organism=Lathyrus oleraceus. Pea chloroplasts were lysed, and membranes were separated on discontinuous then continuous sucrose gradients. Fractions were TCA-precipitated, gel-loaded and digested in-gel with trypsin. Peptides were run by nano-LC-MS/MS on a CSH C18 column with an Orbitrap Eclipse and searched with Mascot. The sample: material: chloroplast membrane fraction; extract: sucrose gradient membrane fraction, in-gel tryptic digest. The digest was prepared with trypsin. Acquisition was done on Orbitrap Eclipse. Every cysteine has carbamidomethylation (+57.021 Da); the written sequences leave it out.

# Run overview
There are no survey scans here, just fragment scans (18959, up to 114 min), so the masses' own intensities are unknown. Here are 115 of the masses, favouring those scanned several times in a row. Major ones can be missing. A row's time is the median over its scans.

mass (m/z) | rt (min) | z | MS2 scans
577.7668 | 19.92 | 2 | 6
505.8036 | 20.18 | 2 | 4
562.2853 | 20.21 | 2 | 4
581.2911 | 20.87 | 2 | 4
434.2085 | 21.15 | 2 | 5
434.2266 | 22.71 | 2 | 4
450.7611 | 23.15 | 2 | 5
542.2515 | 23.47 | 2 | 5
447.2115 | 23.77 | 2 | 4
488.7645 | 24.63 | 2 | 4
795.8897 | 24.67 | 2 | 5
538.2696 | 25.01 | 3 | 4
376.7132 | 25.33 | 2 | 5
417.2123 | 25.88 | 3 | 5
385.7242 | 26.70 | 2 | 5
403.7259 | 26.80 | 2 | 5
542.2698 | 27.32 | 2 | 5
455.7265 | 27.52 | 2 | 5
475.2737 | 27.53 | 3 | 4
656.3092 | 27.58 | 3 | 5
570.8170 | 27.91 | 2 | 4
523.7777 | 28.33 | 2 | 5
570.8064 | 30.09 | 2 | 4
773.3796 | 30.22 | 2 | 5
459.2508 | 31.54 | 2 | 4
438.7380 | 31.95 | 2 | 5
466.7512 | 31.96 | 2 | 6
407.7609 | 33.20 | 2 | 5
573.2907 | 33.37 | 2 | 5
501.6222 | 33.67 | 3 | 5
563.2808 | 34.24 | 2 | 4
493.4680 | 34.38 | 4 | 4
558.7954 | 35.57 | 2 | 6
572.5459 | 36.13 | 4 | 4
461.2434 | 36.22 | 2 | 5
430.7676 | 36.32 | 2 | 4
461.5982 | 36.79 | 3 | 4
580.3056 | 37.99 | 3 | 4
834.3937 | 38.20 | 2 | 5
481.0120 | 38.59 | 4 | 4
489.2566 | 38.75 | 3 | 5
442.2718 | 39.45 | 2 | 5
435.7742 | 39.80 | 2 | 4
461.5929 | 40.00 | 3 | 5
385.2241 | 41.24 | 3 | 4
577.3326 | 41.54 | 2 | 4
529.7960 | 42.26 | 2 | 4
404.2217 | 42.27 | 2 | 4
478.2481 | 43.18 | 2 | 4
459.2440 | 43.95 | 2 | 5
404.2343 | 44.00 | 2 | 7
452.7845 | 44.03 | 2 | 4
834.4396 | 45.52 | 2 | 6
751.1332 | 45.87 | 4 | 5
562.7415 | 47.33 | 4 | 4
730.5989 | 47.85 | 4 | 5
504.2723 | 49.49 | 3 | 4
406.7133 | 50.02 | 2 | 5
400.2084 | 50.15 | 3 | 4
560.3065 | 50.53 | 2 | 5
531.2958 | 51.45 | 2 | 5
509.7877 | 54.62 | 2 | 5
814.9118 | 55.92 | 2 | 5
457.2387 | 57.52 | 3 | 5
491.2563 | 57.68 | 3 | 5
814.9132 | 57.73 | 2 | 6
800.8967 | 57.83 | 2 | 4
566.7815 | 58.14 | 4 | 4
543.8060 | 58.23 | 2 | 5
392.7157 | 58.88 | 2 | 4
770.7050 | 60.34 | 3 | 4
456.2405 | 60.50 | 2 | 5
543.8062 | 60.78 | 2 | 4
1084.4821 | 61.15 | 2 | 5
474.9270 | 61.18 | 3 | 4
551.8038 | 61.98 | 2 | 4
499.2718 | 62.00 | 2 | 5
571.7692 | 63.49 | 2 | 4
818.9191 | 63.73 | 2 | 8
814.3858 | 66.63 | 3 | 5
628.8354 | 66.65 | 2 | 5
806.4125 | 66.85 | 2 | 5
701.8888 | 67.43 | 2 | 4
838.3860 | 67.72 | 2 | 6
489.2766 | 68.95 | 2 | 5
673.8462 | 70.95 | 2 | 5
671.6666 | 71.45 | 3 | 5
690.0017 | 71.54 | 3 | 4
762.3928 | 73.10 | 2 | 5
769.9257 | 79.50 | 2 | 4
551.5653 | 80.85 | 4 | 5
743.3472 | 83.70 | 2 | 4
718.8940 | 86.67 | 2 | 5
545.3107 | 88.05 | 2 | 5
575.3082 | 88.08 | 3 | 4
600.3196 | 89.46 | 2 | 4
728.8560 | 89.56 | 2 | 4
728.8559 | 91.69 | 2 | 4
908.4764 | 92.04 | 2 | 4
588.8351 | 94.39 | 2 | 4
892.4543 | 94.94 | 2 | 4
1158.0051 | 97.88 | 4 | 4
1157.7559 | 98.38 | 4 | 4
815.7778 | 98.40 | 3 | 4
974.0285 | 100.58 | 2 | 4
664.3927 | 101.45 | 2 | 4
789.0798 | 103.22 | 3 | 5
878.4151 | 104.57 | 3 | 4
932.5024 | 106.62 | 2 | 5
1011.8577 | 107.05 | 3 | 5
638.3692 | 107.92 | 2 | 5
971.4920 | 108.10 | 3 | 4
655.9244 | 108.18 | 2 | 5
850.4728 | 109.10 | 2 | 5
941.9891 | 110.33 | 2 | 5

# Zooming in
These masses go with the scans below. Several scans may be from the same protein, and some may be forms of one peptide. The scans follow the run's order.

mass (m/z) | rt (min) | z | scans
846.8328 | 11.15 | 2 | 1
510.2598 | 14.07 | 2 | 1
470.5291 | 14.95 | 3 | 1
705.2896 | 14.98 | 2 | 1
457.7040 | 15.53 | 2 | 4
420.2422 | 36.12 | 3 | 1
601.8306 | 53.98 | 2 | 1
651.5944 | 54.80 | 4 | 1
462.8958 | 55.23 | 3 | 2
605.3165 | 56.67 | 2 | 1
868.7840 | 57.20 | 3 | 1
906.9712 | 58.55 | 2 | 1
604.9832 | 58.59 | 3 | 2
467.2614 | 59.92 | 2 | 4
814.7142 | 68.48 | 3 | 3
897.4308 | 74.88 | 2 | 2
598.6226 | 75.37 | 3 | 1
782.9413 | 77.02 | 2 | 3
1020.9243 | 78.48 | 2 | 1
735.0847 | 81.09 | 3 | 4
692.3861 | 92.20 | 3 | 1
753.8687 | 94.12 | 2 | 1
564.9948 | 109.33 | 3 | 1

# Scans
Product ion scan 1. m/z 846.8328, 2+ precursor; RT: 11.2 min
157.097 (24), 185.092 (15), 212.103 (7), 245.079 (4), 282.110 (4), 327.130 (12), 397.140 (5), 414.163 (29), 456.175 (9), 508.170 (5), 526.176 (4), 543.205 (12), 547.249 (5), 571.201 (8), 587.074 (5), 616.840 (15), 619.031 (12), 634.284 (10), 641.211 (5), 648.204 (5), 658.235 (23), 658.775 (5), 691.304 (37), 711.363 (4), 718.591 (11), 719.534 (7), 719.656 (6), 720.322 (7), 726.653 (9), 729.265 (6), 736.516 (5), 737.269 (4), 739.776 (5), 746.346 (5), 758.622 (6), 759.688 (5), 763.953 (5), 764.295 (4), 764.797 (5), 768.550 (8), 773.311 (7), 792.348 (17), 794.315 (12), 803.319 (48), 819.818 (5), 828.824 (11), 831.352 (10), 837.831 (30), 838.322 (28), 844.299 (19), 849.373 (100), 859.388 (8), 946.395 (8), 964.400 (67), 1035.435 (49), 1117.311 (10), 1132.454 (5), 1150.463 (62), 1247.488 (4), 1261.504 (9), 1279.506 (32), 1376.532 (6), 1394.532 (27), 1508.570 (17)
Ranked matches:
1. SPNDEDAN[+0.9840]GTGSRENE (confidence 0.99)
Peaks accounted for:
  849.373 y8
  964.400 y9
  1150.463 y11
  1035.435 y10
  803.319 y15++
  691.304 y6
  1279.506 y12
  837.831 parent-H2O++
  414.163 b4
  838.322 parent-NH3++
  1394.532 y13
  157.097 a2
  658.235 b6
  844.299 b8
  1508.570 y14
  792.348 y7
  185.092 b2
  794.315 y15-H2O++
  543.205 b5
  327.130 PND internal
  831.352 y8-H2O
  634.284 y5
  456.175 PNDE internal
  1261.504 y12-H2O
  946.395 y9-H2O
  571.201 PNDED internal
  773.311 b15++
  212.103 PN internal
  729.265 b7
  1376.532 y13-H2O
  547.249 y4
  1132.454 y11-H2O
  641.211 b6-NH3
  764.797 b15-NH3++
  397.140 b4-NH3
  764.295 b15-H2O++
  282.110 b3-NH3
  526.176 b5-NH3
  245.079 y2-NH3

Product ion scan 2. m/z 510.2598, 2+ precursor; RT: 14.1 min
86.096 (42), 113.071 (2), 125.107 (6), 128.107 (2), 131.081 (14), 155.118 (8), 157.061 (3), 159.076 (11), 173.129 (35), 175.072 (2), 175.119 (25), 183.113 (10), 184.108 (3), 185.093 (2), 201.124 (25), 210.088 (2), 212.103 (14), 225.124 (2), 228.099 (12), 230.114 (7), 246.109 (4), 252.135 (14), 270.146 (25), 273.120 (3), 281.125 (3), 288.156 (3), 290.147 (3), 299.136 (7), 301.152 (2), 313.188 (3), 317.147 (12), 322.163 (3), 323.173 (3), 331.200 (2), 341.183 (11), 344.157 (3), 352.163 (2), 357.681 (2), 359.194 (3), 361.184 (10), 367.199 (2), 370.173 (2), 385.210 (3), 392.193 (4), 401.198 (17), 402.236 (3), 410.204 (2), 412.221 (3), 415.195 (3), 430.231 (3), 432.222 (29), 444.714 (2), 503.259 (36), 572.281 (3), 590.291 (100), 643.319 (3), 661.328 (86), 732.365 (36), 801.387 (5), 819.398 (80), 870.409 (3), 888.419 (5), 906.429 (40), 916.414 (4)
Ranked matches:
1. LSSAASAAADR (confidence 0.99)
Peaks accounted for:
  590.291 y6
  661.328 y7
  819.398 y9
  86.096 immonium L/I
  906.429 y10
  732.365 y8
  503.259 y5
  173.129 a2
  432.222 y4
  175.119 y1
  201.124 b2
  270.146 b3-H2O
  401.198 y9-H2O++
  212.103 SAA-H2O internal
  131.081 SA-CO internal
  252.135 y5++
  317.147 SSAA internal
  228.099 SSA-H2O internal
  159.076 SA internal
  341.183 b4-H2O
  361.184 y3
  183.113 b2-H2O
  230.114 SAA internal
  888.419 y10-H2O
  801.387 y9-H2O
  246.109 SSA internal
  643.319 y7-H2O
  290.147 y2
  402.236 a5
  322.163 y7-H2O++
  157.061 SS-H2O internal
  359.194 b4
  412.221 b5-H2O
  344.157 y3-NH3
  430.231 b5
  572.281 y6-H2O
  273.120 y2-NH3
  288.156 b3
  415.195 y4-NH3
  410.204 y9++
  444.714 y10-H2O++
  357.681 y8-H2O++
  331.200 a4
  175.072 SS internal
  301.152 AASA internal

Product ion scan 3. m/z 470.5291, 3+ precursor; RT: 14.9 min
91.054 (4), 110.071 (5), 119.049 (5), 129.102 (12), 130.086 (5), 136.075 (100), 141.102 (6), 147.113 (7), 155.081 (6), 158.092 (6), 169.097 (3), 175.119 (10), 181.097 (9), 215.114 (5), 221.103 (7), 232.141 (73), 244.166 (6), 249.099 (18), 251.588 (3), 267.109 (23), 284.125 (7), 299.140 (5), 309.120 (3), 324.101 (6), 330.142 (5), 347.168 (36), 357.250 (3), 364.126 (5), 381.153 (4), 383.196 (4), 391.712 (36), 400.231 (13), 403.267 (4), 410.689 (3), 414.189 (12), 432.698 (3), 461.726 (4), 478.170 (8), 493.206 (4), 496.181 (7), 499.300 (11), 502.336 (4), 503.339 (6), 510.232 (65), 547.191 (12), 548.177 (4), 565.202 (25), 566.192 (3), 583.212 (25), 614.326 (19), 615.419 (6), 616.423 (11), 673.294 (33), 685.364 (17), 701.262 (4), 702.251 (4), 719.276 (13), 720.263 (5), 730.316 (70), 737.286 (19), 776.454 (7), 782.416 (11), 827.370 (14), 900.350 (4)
Ranked matches:
1. EHNN[+0.9840]SPGYYDGR (confidence 0.60)
2. EHN[+0.9840]NSPGYYDGR (confidence 0.40)
Too few site-determining ions to place the modification firmly.
Peaks accounted for (first sequence):
  136.075 immonium Y
  232.141 y2
  730.316 y6
  510.232 y4
  347.168 y3
  673.294 y5
  583.212 b5
  565.202 b5-H2O
  267.109 b2
  737.286 b7
  249.099 b2-H2O
  827.370 y7
  719.276 b7-H2O
  414.189 y7++
  175.119 y1
  478.170 b4-H2O
  496.181 b4
  158.092 y1-NH3
  155.081 PG internal
  720.263 b7-NH3
  330.142 y3-NH3
  110.071 immonium H
  364.126 b3-NH3
  215.114 y2-NH3
  381.153 b3
  900.350 b8
  493.206 y4-NH3

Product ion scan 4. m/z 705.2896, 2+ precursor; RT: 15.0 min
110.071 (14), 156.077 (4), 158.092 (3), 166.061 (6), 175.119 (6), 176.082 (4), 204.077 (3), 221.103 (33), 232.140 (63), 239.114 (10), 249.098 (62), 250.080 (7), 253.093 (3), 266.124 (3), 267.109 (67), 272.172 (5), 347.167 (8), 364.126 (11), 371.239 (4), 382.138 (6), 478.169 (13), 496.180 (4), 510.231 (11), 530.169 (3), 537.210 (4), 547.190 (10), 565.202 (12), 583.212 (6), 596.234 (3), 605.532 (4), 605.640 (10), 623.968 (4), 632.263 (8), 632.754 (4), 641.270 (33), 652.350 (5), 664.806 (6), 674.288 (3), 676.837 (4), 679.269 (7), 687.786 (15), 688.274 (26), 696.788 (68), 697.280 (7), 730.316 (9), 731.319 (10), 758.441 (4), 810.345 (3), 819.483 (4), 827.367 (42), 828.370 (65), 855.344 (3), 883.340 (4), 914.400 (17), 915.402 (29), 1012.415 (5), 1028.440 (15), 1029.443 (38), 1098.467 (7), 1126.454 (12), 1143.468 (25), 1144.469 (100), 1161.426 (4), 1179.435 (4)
Ranked matches:
1. EHN[+0.9840]NSPGYYDGR (confidence 0.98)
Peaks accounted for:
  267.109 b2
  232.140 y2
  249.098 b2-H2O
  827.367 y7
  1143.468 y10
  914.400 y8
  1028.440 y9
  110.071 immonium H
  478.169 b4-H2O
  565.202 b5-H2O
  510.231 y4
  364.126 b3-H2O
  239.114 a2
  730.316 y6
  347.167 y3
  175.119 y1
  583.212 b5
  382.138 b3
  496.180 b4
  810.345 y7-NH3
  596.234 PGYYD internal
  158.092 y1-NH3
  253.093 HN[+0.9840] internal

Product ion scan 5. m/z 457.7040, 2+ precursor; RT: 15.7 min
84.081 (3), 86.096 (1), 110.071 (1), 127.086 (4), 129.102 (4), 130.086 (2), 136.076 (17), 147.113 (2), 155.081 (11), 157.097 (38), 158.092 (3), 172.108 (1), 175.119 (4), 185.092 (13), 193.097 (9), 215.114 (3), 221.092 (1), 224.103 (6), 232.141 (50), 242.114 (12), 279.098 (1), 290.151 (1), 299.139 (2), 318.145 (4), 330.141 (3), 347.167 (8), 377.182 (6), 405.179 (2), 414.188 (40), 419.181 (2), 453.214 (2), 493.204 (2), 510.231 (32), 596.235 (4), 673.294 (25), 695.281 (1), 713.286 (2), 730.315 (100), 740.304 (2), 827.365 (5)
Compared with scan 4, this peptide measures about 495.17 Da lighter. The peaks in common include scan 4's y1, y2, y3, y4, y6 and y7.
Ranked matches:
1. SPGYYDGR (confidence 0.99)
Peaks accounted for:
  730.315 y6
  232.141 y2
  414.188 y7++
  157.097 a2
  510.231 y4
  673.294 y5
  136.076 immonium Y
  185.092 b2
  242.114 b3
  155.081 PG internal
  193.097 GY-CO internal
  347.167 y3
  224.103 b3-H2O
  377.182 a4
  827.365 y7
  318.145 PGY internal
  596.235 PGYYD internal
  127.086 PG-CO internal
  175.119 y1
  158.092 y1-NH3
  215.114 y2-NH3
  330.141 y3-NH3
  493.204 y4-NH3
  405.179 b4
  713.286 y6-NH3
  221.092 GY internal
  279.098 YD internal

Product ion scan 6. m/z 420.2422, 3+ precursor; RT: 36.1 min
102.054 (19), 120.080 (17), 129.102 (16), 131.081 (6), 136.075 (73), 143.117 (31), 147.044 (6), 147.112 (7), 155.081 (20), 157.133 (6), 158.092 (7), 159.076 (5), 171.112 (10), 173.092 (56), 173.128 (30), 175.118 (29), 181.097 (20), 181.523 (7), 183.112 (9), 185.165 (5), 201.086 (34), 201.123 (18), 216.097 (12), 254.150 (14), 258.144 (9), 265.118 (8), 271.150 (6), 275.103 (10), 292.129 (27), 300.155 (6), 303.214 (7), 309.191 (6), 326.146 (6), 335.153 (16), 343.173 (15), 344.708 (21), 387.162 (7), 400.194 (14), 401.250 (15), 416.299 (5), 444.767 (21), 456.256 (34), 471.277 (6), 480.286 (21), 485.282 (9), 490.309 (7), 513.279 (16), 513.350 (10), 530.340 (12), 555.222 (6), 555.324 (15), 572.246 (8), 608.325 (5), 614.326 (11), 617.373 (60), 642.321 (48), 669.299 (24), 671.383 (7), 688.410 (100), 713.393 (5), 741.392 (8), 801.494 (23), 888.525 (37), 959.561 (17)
Ranked matches:
1. AEVASLASNLKR (confidence 0.99)
Peaks accounted for:
  688.410 y6
  617.373 y5
  173.092 a2
  888.525 y8
  201.086 b2
  143.117 VA-CO internal
  173.128 SL-CO internal
  175.118 y1
  801.494 y7
  444.767 y8++
  344.708 y6++
  480.286 y9++
  102.054 immonium E
  201.123 SL internal
  959.561 y9
  401.250 y7++
  530.340 y4
  171.112 VA internal
  183.112 SL-H2O internal
  258.144 VAS internal
  671.383 y6-NH3
  158.092 y1-NH3
  303.214 y2
  131.081 AS-CO internal
  471.277 y9-H2O++
  300.155 b3
  309.191 y5++
  416.299 y3
  159.076 AS internal

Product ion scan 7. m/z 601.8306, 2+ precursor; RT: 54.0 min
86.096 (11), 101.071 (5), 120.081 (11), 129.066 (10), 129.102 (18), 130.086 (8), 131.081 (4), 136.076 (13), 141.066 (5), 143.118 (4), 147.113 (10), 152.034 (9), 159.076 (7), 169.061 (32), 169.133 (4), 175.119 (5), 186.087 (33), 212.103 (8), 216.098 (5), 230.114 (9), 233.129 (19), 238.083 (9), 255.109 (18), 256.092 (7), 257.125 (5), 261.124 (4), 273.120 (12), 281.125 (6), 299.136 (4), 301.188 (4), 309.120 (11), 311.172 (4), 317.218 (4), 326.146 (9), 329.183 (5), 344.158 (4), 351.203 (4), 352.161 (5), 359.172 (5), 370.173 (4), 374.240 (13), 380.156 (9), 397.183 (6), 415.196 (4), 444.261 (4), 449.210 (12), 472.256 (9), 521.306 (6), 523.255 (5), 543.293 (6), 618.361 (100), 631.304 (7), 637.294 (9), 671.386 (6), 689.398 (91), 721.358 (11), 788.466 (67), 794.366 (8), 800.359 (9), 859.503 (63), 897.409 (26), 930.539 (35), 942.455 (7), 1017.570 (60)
Ranked matches:
1. GQSAAVAPFGGLK (confidence 0.99)
Peaks accounted for:
  618.361 y6
  689.398 y7
  788.466 y8
  859.503 y9
  1017.570 y11
  930.539 y10
  186.087 b2
  169.061 b2-NH3
  129.102 y1-H2O
  255.109 b3-H2O
  374.240 y4
  273.120 b3
  86.096 immonium L/I
  120.081 immonium F
  147.113 y1
  472.256 PFGGL internal
  326.146 b4-H2O
  230.114 SAA internal
  130.086 y1-NH3
  212.103 SAA-H2O internal
  159.076 SA internal
  256.092 b3-NH3
  521.306 y5
  397.183 b5-H2O
  329.183 SAAV internal
  216.098 QS internal
  141.066 SA-H2O internal
  359.172 PFGG internal
  101.071 immonium Q
  344.158 b4
  317.218 y3
  131.081 SA-CO internal
  415.196 b5

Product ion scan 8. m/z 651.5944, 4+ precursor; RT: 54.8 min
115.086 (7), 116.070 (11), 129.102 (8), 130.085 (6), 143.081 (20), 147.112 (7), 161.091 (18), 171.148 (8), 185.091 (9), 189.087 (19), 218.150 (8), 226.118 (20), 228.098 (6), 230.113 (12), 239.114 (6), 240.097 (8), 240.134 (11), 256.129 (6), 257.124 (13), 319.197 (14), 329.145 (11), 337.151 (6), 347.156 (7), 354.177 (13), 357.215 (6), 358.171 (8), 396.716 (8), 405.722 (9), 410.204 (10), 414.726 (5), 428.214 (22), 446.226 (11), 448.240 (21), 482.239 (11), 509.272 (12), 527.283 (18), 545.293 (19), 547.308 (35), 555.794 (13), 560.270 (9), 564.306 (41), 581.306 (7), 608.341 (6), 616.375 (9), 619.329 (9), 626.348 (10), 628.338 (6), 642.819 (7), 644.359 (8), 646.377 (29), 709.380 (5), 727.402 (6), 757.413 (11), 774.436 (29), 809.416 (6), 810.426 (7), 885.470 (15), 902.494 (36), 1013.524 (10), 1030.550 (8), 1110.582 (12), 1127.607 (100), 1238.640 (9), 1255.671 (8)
Ranked matches:
1. STGTVVVTTATTTQQPQQQVVETAK (confidence 0.99)
Peaks accounted for:
  1127.607 y10
  564.306 y10++
  902.494 y8
  547.308 y5
  774.436 y7
  646.377 y6
  428.214 b5-H2O
  448.240 y4
  226.118 QP internal
  545.293 b6
  189.087 b2
  527.283 b6-H2O
  161.091 a2
  885.470 y8-NH3
  319.197 y3
  354.177 QQP internal
  257.124 QQ internal
  555.794 y10-NH3++
  230.113 TQ internal
  1110.582 y10-NH3
  329.145 b4-H2O
  446.226 b5
  482.239 QQPQ internal
  757.413 y7-NH3
  626.348 b7-H2O
  1013.524 y9-NH3
  619.329 y11-H2O++
  1238.640 y11-NH3
  358.171 TQQ internal
  1255.671 y11
  218.150 y2
  644.359 b7
  129.102 y1-H2O
  1030.550 y9
  347.156 b4
  147.112 y1
  581.306 PQQQV internal
  228.098 b3-H2O
  357.215 GTVV internal
  130.085 y1-NH3
  727.402 b8-H2O
  628.338 y11++

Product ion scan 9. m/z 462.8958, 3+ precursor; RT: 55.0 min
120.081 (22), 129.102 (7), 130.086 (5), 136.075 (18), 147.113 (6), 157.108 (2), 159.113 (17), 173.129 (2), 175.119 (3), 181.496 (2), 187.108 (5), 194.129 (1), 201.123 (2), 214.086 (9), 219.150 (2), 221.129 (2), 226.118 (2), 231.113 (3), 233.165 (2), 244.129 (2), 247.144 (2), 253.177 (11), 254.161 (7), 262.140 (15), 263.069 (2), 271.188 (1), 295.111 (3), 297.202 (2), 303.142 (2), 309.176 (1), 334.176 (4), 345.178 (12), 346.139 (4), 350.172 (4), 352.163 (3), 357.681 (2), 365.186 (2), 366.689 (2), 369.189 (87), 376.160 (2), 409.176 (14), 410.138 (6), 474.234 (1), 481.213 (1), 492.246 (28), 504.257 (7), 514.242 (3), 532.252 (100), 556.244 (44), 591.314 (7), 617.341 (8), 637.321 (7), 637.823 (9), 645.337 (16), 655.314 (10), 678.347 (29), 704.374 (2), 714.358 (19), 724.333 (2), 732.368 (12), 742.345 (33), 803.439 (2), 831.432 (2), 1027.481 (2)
Ranked matches:
1. RPDYISVFM[+15.9949]DK (confidence 0.99)
Peaks accounted for:
  532.252 b4
  369.189 b3
  556.244 y4
  742.345 y6
  678.347 y6-CH4SO
  492.246 y4-CH4SO
  120.081 immonium F
  714.358 b6-H2O
  136.075 immonium Y
  159.113 SV-CO internal
  645.337 b5
  262.140 y2
  409.176 y3
  345.178 y3-CH4SO
  732.368 b6
  655.314 y5
  617.341 a5
  129.102 y1-H2O
  504.257 a4
  591.314 y5-CH4SO
  254.161 b2
  147.113 y1
  410.138 FM[+15.9949]D internal
  130.086 y1-NH3
  187.108 SV internal
  334.176 SVF internal
  514.242 b4-H2O
  295.111 FM[+15.9949] internal
  352.163 b3-NH3
  263.069 M[+15.9949]D internal
  366.689 b6++
  201.123 IS internal
  173.129 IS-CO internal
  704.374 a6
  803.439 a7
  244.129 y2-H2O
  831.432 b7
  724.333 y6-H2O
  247.144 VF internal
  357.681 b6-H2O++
  219.150 VF-CO internal
  481.213 SVFM[+15.9949] internal

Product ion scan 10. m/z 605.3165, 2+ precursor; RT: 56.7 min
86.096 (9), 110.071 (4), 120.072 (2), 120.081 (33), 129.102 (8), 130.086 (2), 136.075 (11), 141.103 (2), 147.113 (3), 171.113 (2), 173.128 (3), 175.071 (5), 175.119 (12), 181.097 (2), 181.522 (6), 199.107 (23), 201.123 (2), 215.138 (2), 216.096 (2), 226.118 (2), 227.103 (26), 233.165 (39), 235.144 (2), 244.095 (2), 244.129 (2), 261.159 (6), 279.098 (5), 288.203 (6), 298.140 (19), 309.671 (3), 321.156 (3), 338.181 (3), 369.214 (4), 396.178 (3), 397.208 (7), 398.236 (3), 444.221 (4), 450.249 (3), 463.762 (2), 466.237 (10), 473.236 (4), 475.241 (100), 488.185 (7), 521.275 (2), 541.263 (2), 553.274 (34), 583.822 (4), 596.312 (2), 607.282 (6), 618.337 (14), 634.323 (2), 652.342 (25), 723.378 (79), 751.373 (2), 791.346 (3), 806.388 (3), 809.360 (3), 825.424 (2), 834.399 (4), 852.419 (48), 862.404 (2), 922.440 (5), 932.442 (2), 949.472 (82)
Ranked matches:
1. FLPEAVSQYR (confidence 0.99)
Peaks accounted for:
  475.241 y8++
  949.472 y8
  723.378 y6
  852.419 y7
  233.165 a2
  553.274 y4
  120.081 immonium F
  227.103 PE internal
  652.342 y5
  199.107 PE-CO internal
  298.140 PEA internal
  175.119 y1
  136.075 immonium Y
  466.237 y3
  86.096 immonium L/I
  397.208 PEAV internal
  261.159 b2
  321.156 y2-NH3
  338.181 y2
  596.312 parent-H2O++
  932.442 y8-NH3
  634.323 y5-H2O
  216.096 SQ internal
  171.113 AV internal

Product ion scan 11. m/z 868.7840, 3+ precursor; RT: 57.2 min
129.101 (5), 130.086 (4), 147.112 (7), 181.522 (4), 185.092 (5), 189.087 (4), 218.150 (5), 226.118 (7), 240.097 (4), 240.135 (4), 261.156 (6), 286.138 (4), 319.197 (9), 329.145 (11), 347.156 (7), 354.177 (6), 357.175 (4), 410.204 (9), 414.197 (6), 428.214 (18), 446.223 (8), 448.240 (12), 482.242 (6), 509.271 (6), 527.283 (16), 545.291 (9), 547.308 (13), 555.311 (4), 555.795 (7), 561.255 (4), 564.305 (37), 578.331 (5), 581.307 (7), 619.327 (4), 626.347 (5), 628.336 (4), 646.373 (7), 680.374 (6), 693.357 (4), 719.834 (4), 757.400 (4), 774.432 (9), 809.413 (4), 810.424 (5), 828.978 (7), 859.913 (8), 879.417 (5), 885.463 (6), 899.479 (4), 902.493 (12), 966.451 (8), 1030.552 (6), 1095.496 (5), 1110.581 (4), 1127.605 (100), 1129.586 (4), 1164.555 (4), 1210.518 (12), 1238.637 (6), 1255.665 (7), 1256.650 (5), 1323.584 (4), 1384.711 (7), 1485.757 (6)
Compared with scan 8, this peptide measures about 0.98 Da heavier. Shared peaks include scan 8's y6, y7, y8, y9, y10, y10++, y11 and y11++.
Ranked matches:
1. STGTVVVTTATTTQ[+0.9840]QPQQQVVETAK (confidence 0.85)
2. STGTVVVTTATTTQQ[+0.9840]PQQQVVETAK (confidence 0.15)
Too few site-determining ions to place the modification firmly.
Peaks accounted for (first sequence):
  1127.605 y10
  564.305 y10++
  428.214 b5-H2O
  527.283 b6-H2O
  547.308 y5
  902.493 y8
  448.240 y4
  329.145 b4-H2O
  319.197 y3
  545.291 b6
  774.432 y7
  446.223 b5
  226.118 QP internal
  347.156 b4
  1255.665 y11
  555.795 y10-NH3++
  1384.711 y12
  646.373 y6
  147.112 y1
  581.307 PQQQV internal
  1238.637 y11-NH3
  885.463 y8-NH3
  680.374 PQQQVV internal
  354.177 QPQ internal
  1030.552 y9
  1485.757 y13
  626.347 b7-H2O
  218.150 y2
  129.101 y1-H2O
  1110.581 y10-NH3
  899.479 b10-H2O
  130.086 y1-NH3
  619.327 y11-H2O++
  1129.586 y21++
  757.400 y7-NH3
  628.336 y11++
  189.087 b2

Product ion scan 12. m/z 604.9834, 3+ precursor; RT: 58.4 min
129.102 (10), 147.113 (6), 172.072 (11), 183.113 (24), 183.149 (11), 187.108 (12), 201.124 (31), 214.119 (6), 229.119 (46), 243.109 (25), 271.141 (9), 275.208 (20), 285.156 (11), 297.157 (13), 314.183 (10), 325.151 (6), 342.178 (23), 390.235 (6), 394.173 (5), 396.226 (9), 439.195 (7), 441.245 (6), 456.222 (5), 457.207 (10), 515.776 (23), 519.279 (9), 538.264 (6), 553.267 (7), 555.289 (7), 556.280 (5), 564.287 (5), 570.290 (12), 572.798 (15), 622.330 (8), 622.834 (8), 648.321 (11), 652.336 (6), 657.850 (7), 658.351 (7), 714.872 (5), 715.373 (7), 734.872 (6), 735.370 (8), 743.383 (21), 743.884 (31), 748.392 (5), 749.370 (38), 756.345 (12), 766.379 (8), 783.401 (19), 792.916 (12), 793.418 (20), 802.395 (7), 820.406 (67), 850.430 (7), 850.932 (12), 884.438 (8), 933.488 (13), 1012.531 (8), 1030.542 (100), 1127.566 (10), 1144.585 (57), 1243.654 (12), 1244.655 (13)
Ranked matches:
1. LDVGNAVNPLATEEDKK (confidence 0.99)
Peaks accounted for:
  1030.542 y9
  820.406 y7
  1144.585 y10
  229.119 b2
  749.370 y6
  743.884 y14++ M+1
  201.124 a2
  243.109 GNA internal
  342.178 VGNA internal
  515.776 y9++
  743.383 y14++
  275.208 y2
  793.418 y15++ M+1
  783.401 b8
  572.798 y10++
  933.488 y8
  1244.655 y11 M+1
  1243.654 y11
  850.932 y16++ M+1
  570.290 b6
  187.108 y3-NH3++
  792.916 y15++
  172.072 GN internal
  285.156 NAV internal
  648.321 y5
  129.102 y1-H2O
  1127.566 y10-NH3
  519.279 y4
  271.141 VGN internal
  396.226 NPLA internal
  622.834 y11++ M+1
  1012.531 y9-H2O
  766.379 b8-NH3
  622.330 y11++
  735.370 y14-NH3++ M+1
  658.351 y12++ M+1
  715.373 y13++ M+1
  553.267 b6-NH3
  802.395 y7-H2O
  657.850 y12++
  850.430 y16++
  390.235 y3
  652.336 b7-NH3
  734.872 y14-NH3++
  214.119 VN internal
  147.113 y1
  714.872 y13++
  564.287 y10-NH3++

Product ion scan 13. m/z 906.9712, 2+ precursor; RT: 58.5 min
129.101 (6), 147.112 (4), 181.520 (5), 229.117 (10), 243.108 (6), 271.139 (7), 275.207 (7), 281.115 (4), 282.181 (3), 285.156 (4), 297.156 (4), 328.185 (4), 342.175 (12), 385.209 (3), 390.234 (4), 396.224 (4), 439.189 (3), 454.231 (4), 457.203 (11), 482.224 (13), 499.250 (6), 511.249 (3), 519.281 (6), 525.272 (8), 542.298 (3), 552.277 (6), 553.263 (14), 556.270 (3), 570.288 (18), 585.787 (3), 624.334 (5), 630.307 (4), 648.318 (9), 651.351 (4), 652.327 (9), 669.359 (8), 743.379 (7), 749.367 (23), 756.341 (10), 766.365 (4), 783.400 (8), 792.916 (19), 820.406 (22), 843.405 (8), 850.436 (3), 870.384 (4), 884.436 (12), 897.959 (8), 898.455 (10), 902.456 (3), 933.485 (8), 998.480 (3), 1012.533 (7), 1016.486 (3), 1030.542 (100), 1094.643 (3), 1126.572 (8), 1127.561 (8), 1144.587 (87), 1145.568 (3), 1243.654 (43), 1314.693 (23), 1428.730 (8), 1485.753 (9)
The same neutral mass as scan 12, at another charge and at about the same time. Recurring here: that scan's y7, y8, y9, y10, y11, y14++, y15++ and y16++.
Ranked matches:
1. LDVGNAVNPLATEEDKK (confidence 0.99)
Peaks accounted for:
  1030.542 y9
  1144.587 y10
  1243.654 y11
  749.367 y6
  1314.693 y12
  820.406 y7
  792.916 y15++
  570.288 b6
  553.263 b6-NH3
  482.224 b5-NH3
  342.175 VGNA internal
  898.455 parent-NH3++
  229.117 b2
  1485.753 y14
  652.327 b7-NH3
  648.318 y5
  1127.561 y10-NH3
  669.359 b7
  1126.572 y10-H2O
  1428.730 y13
  897.959 parent-H2O++
  783.400 b8
  933.485 y8
  743.379 y14++
  275.207 y2
  1012.533 y9-H2O
  271.139 VGN internal
  129.101 y1-H2O
  552.277 b6-H2O
  243.108 GNA internal
  519.281 y4
  499.250 b5
  147.112 y1
  396.224 NPLA internal
  766.365 b8-NH3
  651.351 b7-H2O
  390.234 y3
  285.156 NAV internal
  630.307 y5-H2O
  328.185 b3
  282.181 PLA internal
  385.209 b4
  850.436 y16++

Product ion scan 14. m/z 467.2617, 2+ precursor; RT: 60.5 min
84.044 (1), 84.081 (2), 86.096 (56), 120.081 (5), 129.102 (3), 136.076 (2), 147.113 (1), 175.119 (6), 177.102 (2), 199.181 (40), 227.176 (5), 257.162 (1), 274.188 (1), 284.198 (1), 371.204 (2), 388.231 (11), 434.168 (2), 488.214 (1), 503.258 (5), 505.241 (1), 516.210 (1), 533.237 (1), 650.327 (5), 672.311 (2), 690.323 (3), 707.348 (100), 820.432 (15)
Ranked matches:
1. IIGFDNVR (confidence 0.99)
Peaks accounted for:
  707.348 y6
  86.096 immonium L/I
  199.181 a2
  820.432 y7
  388.231 y3
  175.119 y1
  227.176 b2
  503.258 y4
  120.081 immonium F
  650.327 y5
  690.323 y6-NH3
  371.204 y3-NH3
  434.168 GFDN internal
  284.198 b3
  274.188 y2
  257.162 y2-NH3

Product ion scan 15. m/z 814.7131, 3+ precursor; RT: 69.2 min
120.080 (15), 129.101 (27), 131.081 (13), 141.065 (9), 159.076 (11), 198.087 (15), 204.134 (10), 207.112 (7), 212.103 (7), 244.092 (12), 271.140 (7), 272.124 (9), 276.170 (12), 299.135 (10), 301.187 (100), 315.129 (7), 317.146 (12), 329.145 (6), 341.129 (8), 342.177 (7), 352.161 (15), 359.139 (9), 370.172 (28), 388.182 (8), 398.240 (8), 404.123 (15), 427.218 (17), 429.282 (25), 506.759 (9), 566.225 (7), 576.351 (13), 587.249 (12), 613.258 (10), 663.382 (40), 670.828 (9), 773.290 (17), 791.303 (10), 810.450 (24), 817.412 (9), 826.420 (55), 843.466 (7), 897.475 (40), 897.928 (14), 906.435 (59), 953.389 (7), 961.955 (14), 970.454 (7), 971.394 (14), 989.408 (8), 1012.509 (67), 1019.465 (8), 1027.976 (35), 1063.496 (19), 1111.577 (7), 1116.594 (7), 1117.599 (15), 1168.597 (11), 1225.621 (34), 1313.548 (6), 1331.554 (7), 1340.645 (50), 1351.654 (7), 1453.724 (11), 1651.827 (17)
Ranked matches: unidentified

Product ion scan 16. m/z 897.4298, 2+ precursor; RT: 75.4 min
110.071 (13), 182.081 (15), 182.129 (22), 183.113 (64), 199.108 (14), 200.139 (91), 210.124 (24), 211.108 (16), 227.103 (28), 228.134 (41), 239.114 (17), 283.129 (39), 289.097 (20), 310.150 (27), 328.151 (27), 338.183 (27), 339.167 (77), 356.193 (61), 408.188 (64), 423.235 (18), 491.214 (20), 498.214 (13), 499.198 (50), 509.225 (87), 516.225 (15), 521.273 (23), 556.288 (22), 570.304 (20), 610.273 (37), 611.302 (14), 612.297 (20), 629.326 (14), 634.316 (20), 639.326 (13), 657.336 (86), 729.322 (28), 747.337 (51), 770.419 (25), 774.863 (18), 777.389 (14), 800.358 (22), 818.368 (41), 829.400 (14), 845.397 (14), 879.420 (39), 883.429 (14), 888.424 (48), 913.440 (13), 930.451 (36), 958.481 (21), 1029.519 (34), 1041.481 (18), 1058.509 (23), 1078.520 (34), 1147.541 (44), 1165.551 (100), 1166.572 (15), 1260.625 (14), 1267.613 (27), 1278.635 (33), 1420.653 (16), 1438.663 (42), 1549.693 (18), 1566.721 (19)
Ranked matches:
1. QVQCISFIAHTPETY (confidence 0.99)
Peaks accounted for:
  1165.551 y10
  200.139 a2
  509.225 y4
  339.167 b3-NH3
  356.193 b3
  747.337 y6
  499.198 b4-NH3
  888.424 parent-H2O++
  1147.541 y10-H2O
  1438.663 y12
  228.134 b2
  818.368 y7
  283.129 y2
  610.273 y5
  1029.519 b9-H2O
  1078.520 y9
  1278.635 y11
  227.103 PE internal
  729.322 y6-H2O
  328.151 TPE internal
  310.150 AHT internal
  338.183 b3-H2O
  210.124 b2-H2O
  800.358 y7-H2O
  958.481 b8-H2O
  289.097 QC internal
  491.214 y4-H2O
  634.316 b11-H2O++
  1566.721 y13
  774.863 y13-H2O++
  423.235 IAHT internal
  1549.693 y13-NH3
  239.114 HT internal
  211.108 b2-NH3
  1420.653 y12-H2O
  1166.572 b10-H2O
  516.225 b4
  182.081 y1
  1260.625 y11-H2O
  199.108 TP internal
  611.302 b5-H2O
  845.397 b7-H2O
  913.440 y8-H2O
  110.071 immonium H
  498.214 b4-H2O

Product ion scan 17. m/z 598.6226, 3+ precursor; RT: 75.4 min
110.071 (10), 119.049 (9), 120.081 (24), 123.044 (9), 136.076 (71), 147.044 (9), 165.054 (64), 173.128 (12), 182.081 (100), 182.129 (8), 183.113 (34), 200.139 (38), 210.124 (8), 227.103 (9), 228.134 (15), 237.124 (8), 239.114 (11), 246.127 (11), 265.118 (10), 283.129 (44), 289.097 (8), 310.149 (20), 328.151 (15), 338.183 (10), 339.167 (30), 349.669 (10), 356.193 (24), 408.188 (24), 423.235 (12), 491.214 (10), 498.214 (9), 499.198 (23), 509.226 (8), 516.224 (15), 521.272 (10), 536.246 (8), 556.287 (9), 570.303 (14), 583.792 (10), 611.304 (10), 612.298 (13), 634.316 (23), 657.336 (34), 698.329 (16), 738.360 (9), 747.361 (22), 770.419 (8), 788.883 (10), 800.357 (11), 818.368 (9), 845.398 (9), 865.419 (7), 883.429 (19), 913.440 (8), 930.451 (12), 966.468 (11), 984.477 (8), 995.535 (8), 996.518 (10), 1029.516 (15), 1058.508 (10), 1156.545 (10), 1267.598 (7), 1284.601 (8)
Same neutral mass as scan 16, at another charge and at about the same time. Recurring here: scan 16's b2, b3, b4, y1, y2, y4 and y7.
Ranked matches:
1. QVQCISFIAHTPETY (confidence 0.99)
Peaks accounted for:
  182.081 y1
  136.076 immonium Y
  283.129 y2
  200.139 a2
  339.167 b3-NH3
  356.193 b3
  120.081 immonium F
  634.316 b11-H2O++
  499.198 b4-NH3
  747.361 b13-H2O++
  310.149 AHT internal
  698.329 b6-H2O
  228.134 b2
  1029.516 b9-H2O
  328.151 TPE internal
  516.224 b4
  423.235 IAHT internal
  800.357 y7-H2O
  239.114 HT internal
  491.214 y4-H2O
  110.071 immonium H
  583.792 b10-H2O++
  338.183 b3-H2O
  265.118 y2-H2O
  498.214 b4-H2O
  845.398 b7-H2O
  227.103 PE internal
  818.368 y7
  210.124 b2-H2O
  509.226 y4
  289.097 QC internal
  913.440 y8-H2O

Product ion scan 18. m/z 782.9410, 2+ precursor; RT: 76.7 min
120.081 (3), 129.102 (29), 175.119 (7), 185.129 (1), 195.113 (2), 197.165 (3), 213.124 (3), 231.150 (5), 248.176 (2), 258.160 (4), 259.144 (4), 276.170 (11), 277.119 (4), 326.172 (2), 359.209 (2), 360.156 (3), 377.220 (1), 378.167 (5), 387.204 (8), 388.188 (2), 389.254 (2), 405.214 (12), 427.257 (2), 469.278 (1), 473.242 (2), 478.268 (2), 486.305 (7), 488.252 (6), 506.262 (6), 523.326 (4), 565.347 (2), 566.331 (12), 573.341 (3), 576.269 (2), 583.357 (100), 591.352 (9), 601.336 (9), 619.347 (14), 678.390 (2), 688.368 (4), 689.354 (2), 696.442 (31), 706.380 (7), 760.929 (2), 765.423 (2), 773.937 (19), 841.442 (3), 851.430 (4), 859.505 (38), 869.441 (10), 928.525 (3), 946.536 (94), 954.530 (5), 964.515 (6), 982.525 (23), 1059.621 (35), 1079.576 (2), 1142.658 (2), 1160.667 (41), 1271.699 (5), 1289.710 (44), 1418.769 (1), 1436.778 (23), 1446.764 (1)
Ranked matches:
1. KFETLSYLPPLTR (confidence 0.99)
Peaks accounted for:
  583.357 y5
  946.536 y8
  1289.710 b11
  1160.667 y10
  859.505 y7
  1059.621 y9
  696.442 y6
  1436.778 y12
  982.525 b8
  773.937 parent-H2O++
  619.347 b5
  405.214 b3
  566.331 y5-NH3
  276.170 b2
  869.441 b7
  601.336 b5-H2O
  591.352 a5
  387.204 b3-H2O
  486.305 y4
  175.119 y1
  706.380 b6
  488.252 b4-H2O
  506.262 b4
  964.515 b8-H2O
  954.530 a8
  1271.699 b11-H2O
  378.167 FET internal
  851.430 b7-H2O
  259.144 b2-NH3
  688.368 b6-H2O
  277.119 FE internal
  258.160 b2-H2O
  841.442 a7
  360.156 FET-H2O internal
  120.081 immonium F
  928.525 y8-H2O
  1142.658 y10-H2O
  248.176 a2
  195.113 PP internal
  389.254 y3
  565.347 y5-H2O
  478.268 a4
  388.188 b3-NH3
  689.354 b6-NH3
  1079.576 b9
  469.278 y4-NH3
  377.220 a3
  1418.769 y12-H2O

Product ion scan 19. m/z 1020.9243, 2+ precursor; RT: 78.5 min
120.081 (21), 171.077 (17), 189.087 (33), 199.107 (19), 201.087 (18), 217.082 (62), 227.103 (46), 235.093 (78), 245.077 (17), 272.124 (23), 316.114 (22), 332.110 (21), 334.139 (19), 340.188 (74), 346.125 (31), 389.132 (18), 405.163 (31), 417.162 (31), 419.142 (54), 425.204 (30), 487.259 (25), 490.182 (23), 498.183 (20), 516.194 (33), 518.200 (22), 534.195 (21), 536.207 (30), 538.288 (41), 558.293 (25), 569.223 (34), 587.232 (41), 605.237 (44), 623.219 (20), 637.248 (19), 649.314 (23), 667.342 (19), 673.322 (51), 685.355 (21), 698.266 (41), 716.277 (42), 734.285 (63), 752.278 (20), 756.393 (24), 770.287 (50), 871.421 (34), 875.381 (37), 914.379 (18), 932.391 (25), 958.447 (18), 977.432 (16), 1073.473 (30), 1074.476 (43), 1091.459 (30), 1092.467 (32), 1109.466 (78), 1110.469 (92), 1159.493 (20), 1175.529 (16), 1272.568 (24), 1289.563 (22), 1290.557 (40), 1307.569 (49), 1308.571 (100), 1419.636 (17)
Ranked matches:
1. STTDEAEPTPEIFADSDTD (confidence 0.99)
Peaks accounted for:
  1110.469 y10 M+1
  1109.466 y10
  235.093 y2
  340.188 PEI internal
  734.285 b7
  217.082 y2-H2O
  419.142 y4-H2O
  673.322 PEIFAD internal
  770.287 y7
  1307.569 y12
  227.103 EP internal
  605.237 b6
  716.277 b7-H2O
  538.288 PTPEI internal
  587.232 b6-H2O
  189.087 b2
  516.194 b5-H2O
  1092.467 y10-H2O M+1
  417.162 TDEA internal
  405.163 b4
  346.125 TDE internal
  1091.459 y10-H2O
  425.204 EPTP internal
  558.293 PEIFA internal
  487.259 PEIF internal
  932.391 b9
  272.124 b3-H2O
  1289.563 y12-H2O
  316.114 DEA internal
  120.081 immonium F
  685.355 PTPEIF internal
  332.110 y3-H2O
  752.278 y7-H2O
  623.219 y6
  334.139 FAD internal
  199.107 PT internal
  389.132 ADSD internal
  914.379 b9-H2O
  201.087 EA internal
  245.077 DE internal
  171.077 b2-H2O

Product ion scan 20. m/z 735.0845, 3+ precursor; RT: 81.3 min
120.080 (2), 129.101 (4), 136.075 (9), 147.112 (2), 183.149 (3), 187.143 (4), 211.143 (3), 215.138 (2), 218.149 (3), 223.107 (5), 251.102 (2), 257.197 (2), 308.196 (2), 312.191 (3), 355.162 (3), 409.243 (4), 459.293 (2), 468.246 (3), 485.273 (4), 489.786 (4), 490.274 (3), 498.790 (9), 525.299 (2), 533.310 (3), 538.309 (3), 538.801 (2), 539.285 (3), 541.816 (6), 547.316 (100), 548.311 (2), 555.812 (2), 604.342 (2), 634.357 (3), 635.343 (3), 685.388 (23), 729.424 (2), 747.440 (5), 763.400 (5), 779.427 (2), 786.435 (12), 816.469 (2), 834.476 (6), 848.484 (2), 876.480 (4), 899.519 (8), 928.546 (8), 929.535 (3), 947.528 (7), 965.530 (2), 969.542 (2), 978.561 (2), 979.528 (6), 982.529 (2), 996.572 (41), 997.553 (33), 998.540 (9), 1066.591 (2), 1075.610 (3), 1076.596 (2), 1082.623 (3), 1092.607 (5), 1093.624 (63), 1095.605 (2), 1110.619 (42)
Ranked matches:
1. KKFETLSYLPPLTPEQLAK (confidence 0.99)
Peaks accounted for:
  547.316 y10++
  1093.624 y10
  1110.619 b9
  996.572 y9
  685.388 y6
  786.435 y7
  136.075 immonium Y
  498.790 y9++
  899.519 y8
  979.528 b8-H2O
  834.476 b7
  1092.607 b9-H2O
  223.107 SY-CO internal
  747.440 b6
  129.101 b2++
  409.243 PPLT internal
  187.143 TL-CO internal
  489.786 y9-H2O++
  533.310 b4
  1075.610 y10-H2O
  1082.623 a9
  211.143 LP internal
  183.149 LP-CO internal
  355.162 PEQ internal
  539.285 PEQLA internal
  635.343 PPLTPE internal
  218.149 y2
  634.357 b5
  312.191 PLT internal
  468.246 PEQL internal
  538.309 y10-H2O++
  816.469 b7-H2O
  120.080 immonium F
  555.812 b9++
  1076.596 y10-NH3
  215.138 TL internal
  459.293 y4
  251.102 SY internal
  538.801 y10-NH3++
  147.112 y1
  604.342 b10++
  729.424 b6-H2O
  978.561 y9-H2O
  257.197 b2
  308.196 LPP internal

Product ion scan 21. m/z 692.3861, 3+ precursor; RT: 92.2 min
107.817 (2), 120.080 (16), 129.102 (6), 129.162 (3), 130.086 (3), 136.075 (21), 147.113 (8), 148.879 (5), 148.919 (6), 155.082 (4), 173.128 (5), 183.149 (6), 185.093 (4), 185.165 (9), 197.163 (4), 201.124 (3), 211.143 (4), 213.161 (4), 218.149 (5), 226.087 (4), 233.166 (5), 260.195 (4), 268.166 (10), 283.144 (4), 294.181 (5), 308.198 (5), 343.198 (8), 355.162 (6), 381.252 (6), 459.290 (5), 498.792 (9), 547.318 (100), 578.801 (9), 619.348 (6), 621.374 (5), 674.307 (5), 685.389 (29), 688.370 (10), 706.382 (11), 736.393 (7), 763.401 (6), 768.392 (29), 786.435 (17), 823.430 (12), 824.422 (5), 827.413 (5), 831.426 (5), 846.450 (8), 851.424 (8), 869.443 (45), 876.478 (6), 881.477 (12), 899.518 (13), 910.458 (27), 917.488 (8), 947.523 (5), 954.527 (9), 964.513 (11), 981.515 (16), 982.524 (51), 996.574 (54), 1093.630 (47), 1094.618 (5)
Relative to scan 20, the neutral mass is about 128.10 Da lighter. The peaks in common include that scan's y4, y6, y7, y8, y9, y9++, y10 and y10++. Moved by the same mass: scan 20's b6 to 619.348 (b5 here), b7 to 706.382 (b6 here), b9 to 982.524 (b8 here).
Ranked matches:
1. KFETLSYLPPLTPEQLAK (confidence 0.99)
Peaks accounted for:
  547.318 y10++
  996.574 y9
  982.524 b8
  1093.630 y10
  869.443 b7
  685.389 y6
  136.075 immonium Y
  786.435 y7
  120.080 immonium F
  899.518 y8
  964.513 b8-H2O
  706.382 b6
  688.370 b6-H2O
  498.792 y9++
  954.527 a8
  343.198 y6++
  851.424 b7-H2O
  147.113 y1
  183.149 LP-CO internal
  355.162 PEQ internal
  619.348 b5
  129.102 y1-H2O
  308.198 LPP internal
  218.149 y2
  459.290 y4
  211.143 LP internal
  130.086 y1-NH3
  201.124 y2-NH3

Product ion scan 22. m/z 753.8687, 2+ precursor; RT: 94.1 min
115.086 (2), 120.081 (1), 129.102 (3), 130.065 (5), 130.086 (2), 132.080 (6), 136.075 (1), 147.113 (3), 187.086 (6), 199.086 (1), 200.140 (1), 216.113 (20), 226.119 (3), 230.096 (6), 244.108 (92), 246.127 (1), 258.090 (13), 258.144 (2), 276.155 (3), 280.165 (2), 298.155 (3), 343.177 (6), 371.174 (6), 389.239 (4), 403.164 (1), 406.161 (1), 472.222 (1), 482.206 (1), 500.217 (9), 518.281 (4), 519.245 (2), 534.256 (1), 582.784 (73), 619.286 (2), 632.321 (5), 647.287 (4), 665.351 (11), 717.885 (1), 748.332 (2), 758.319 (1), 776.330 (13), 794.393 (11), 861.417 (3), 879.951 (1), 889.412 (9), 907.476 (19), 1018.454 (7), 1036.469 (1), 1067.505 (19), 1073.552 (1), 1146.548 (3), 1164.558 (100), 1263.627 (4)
Ranked matches:
1. GWVPCLEFELEK (confidence 0.99)
Peaks accounted for:
  1164.558 y9
  244.108 b2
  582.784 y9++
  216.113 a2
  1067.505 y8
  907.476 y7
  258.090 PC internal
  776.330 PCLEFE internal
  794.393 y6
  665.351 y5
  500.217 PCLE internal
  371.174 PCL internal
  343.177 b3
  230.096 PC-CO internal
  632.321 y10++
  647.287 PCLEF internal
  1263.627 y10
  518.281 y4
  389.239 y3
  147.113 y1
  1146.548 y9-H2O
  276.155 y2
  129.102 y1-H2O
  258.144 y2-H2O
  519.245 LEFE internal
  130.086 y1-NH3
  403.164 CLE internal
  534.256 y8++
  120.081 immonium F
  406.161 EFE internal

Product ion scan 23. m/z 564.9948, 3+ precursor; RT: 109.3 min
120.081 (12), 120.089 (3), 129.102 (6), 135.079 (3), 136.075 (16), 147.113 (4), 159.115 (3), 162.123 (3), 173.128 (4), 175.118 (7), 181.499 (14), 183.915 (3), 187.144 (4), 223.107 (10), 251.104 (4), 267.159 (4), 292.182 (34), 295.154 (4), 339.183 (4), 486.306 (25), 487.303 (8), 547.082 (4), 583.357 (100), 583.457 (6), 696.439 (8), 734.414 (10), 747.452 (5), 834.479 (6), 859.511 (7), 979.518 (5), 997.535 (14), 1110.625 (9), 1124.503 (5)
Compared with scan 18, this peptide measures about 128.10 Da heavier. Shared peaks include that scan's y1, y4, y5, y6 and y7. Moved by the same mass: scan 18's b5 to 747.452 (b6 here), b6 to 834.479 (b7 here), b7 to 997.535 (b8 here), b8 to 1110.625 (b9 here).
Ranked matches:
1. KKFETLSYLPPLTR (confidence 0.99)
Peaks accounted for:
  583.357 y5
  292.182 y5++
  486.306 y4
  136.075 immonium Y
  997.535 b8
  120.081 immonium F
  223.107 SY-CO internal
  1110.625 b9
  696.439 y6
  859.511 y7
  175.118 y1
  834.479 b7
  129.102 b2++
  979.518 b8-H2O
  747.452 b6
  251.104 SY internal
  267.159 b4++

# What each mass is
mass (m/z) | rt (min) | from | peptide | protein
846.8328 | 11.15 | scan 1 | SPNDEDAN[+0.9840]GTGSRENE | Uncharacterized protein (A0A9D4WFA7)
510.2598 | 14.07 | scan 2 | LSSAASAAADR | Uncharacterized protein (A0A9D4VRY9)
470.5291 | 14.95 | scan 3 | EHNN[+0.9840]SPGYYDGR (site uncertain) | a variant or close relative of RBCS2
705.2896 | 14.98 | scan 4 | EHN[+0.9840]NSPGYYDGR | a variant or close relative of RBCS2
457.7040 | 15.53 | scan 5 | SPGYYDGR | RBCS2 (or a close relative)
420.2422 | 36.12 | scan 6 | AEVASLASNLKR | RGS1-HXK1-interacting protein 1 (A0A9D4ZVL3)
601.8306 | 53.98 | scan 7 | GQSAAVAPFGGLK | RBCS2
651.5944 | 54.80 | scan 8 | STGTVVVTTATTTQQPQQQVVETAK | Uncharacterized protein (A0A9D4WFA7)
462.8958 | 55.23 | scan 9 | RPDYISVFM[+15.9949]DK | superoxide dismutase (A0A9D5A6Q2)
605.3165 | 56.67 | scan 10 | FLPEAVSQYR | RGS1-HXK1-interacting protein 1 (A0A9D4ZVL3)
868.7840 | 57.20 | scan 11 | STGTVVVTTATTTQ[+0.9840]QPQQQVVETAK (site uncertain) | Uncharacterized protein (A0A9D4WFA7)
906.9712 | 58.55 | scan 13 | LDVGNAVNPLATEEDKK | superoxide dismutase (A0A9D5A6Q2)
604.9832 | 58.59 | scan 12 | LDVGNAVNPLATEEDKK | superoxide dismutase (A0A9D5A6Q2)
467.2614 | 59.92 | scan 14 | IIGFDNVR | RBCS2 (or a close relative)
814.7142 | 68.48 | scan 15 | unknown | -
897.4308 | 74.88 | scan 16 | QVQCISFIAHTPETY | a variant or close relative of RBCS2
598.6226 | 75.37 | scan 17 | QVQCISFIAHTPETY | a variant or close relative of RBCS2
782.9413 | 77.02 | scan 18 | KFETLSYLPPLTR | RBCS2 (or a close relative)
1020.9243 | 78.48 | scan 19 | STTDEAEPTPEIFADSDTD | superoxide dismutase (A0A9D5A6Q2)
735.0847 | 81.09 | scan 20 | KKFETLSYLPPLTPEQLAK | a variant or close relative of RBCS2
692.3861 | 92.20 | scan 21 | KFETLSYLPPLTPEQLAK | a variant or close relative of RBCS2
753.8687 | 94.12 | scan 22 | GWVPCLEFELEK | RBCS2 (or a close relative)
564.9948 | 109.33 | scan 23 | KKFETLSYLPPLTR | RBCS2 (or a close relative)

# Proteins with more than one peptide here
- Scans 1, 8 and 11: 2 peptides of Uncharacterized protein (KIW84_064789, A0A9D4WFA7). These scans cover residues 31-55 and 160-175 of its 175 residues.
- Scans 3, 4, 5, 7, 14, 16, 17, 18, 20, 21, 22 and 23: 10 peptides of Ribulose bisphosphate carboxylase small subunit, chloroplastic 2 (RBCS2, P00869) or of its close relatives.
- Scans 6 and 10: 2 peptides of RGS1-HXK1-interacting protein 1 (KIW84_073433, A0A9D4ZVL3). These scans cover residues 58-67 and 208-219 of its 238 residues.
- Scans 9, 12, 13 and 19: 3 peptides of superoxide dismutase (KIW84_061360, A0A9D5A6Q2). These scans cover residues 194-210, 249-259 and 295-313 of its 313 residues.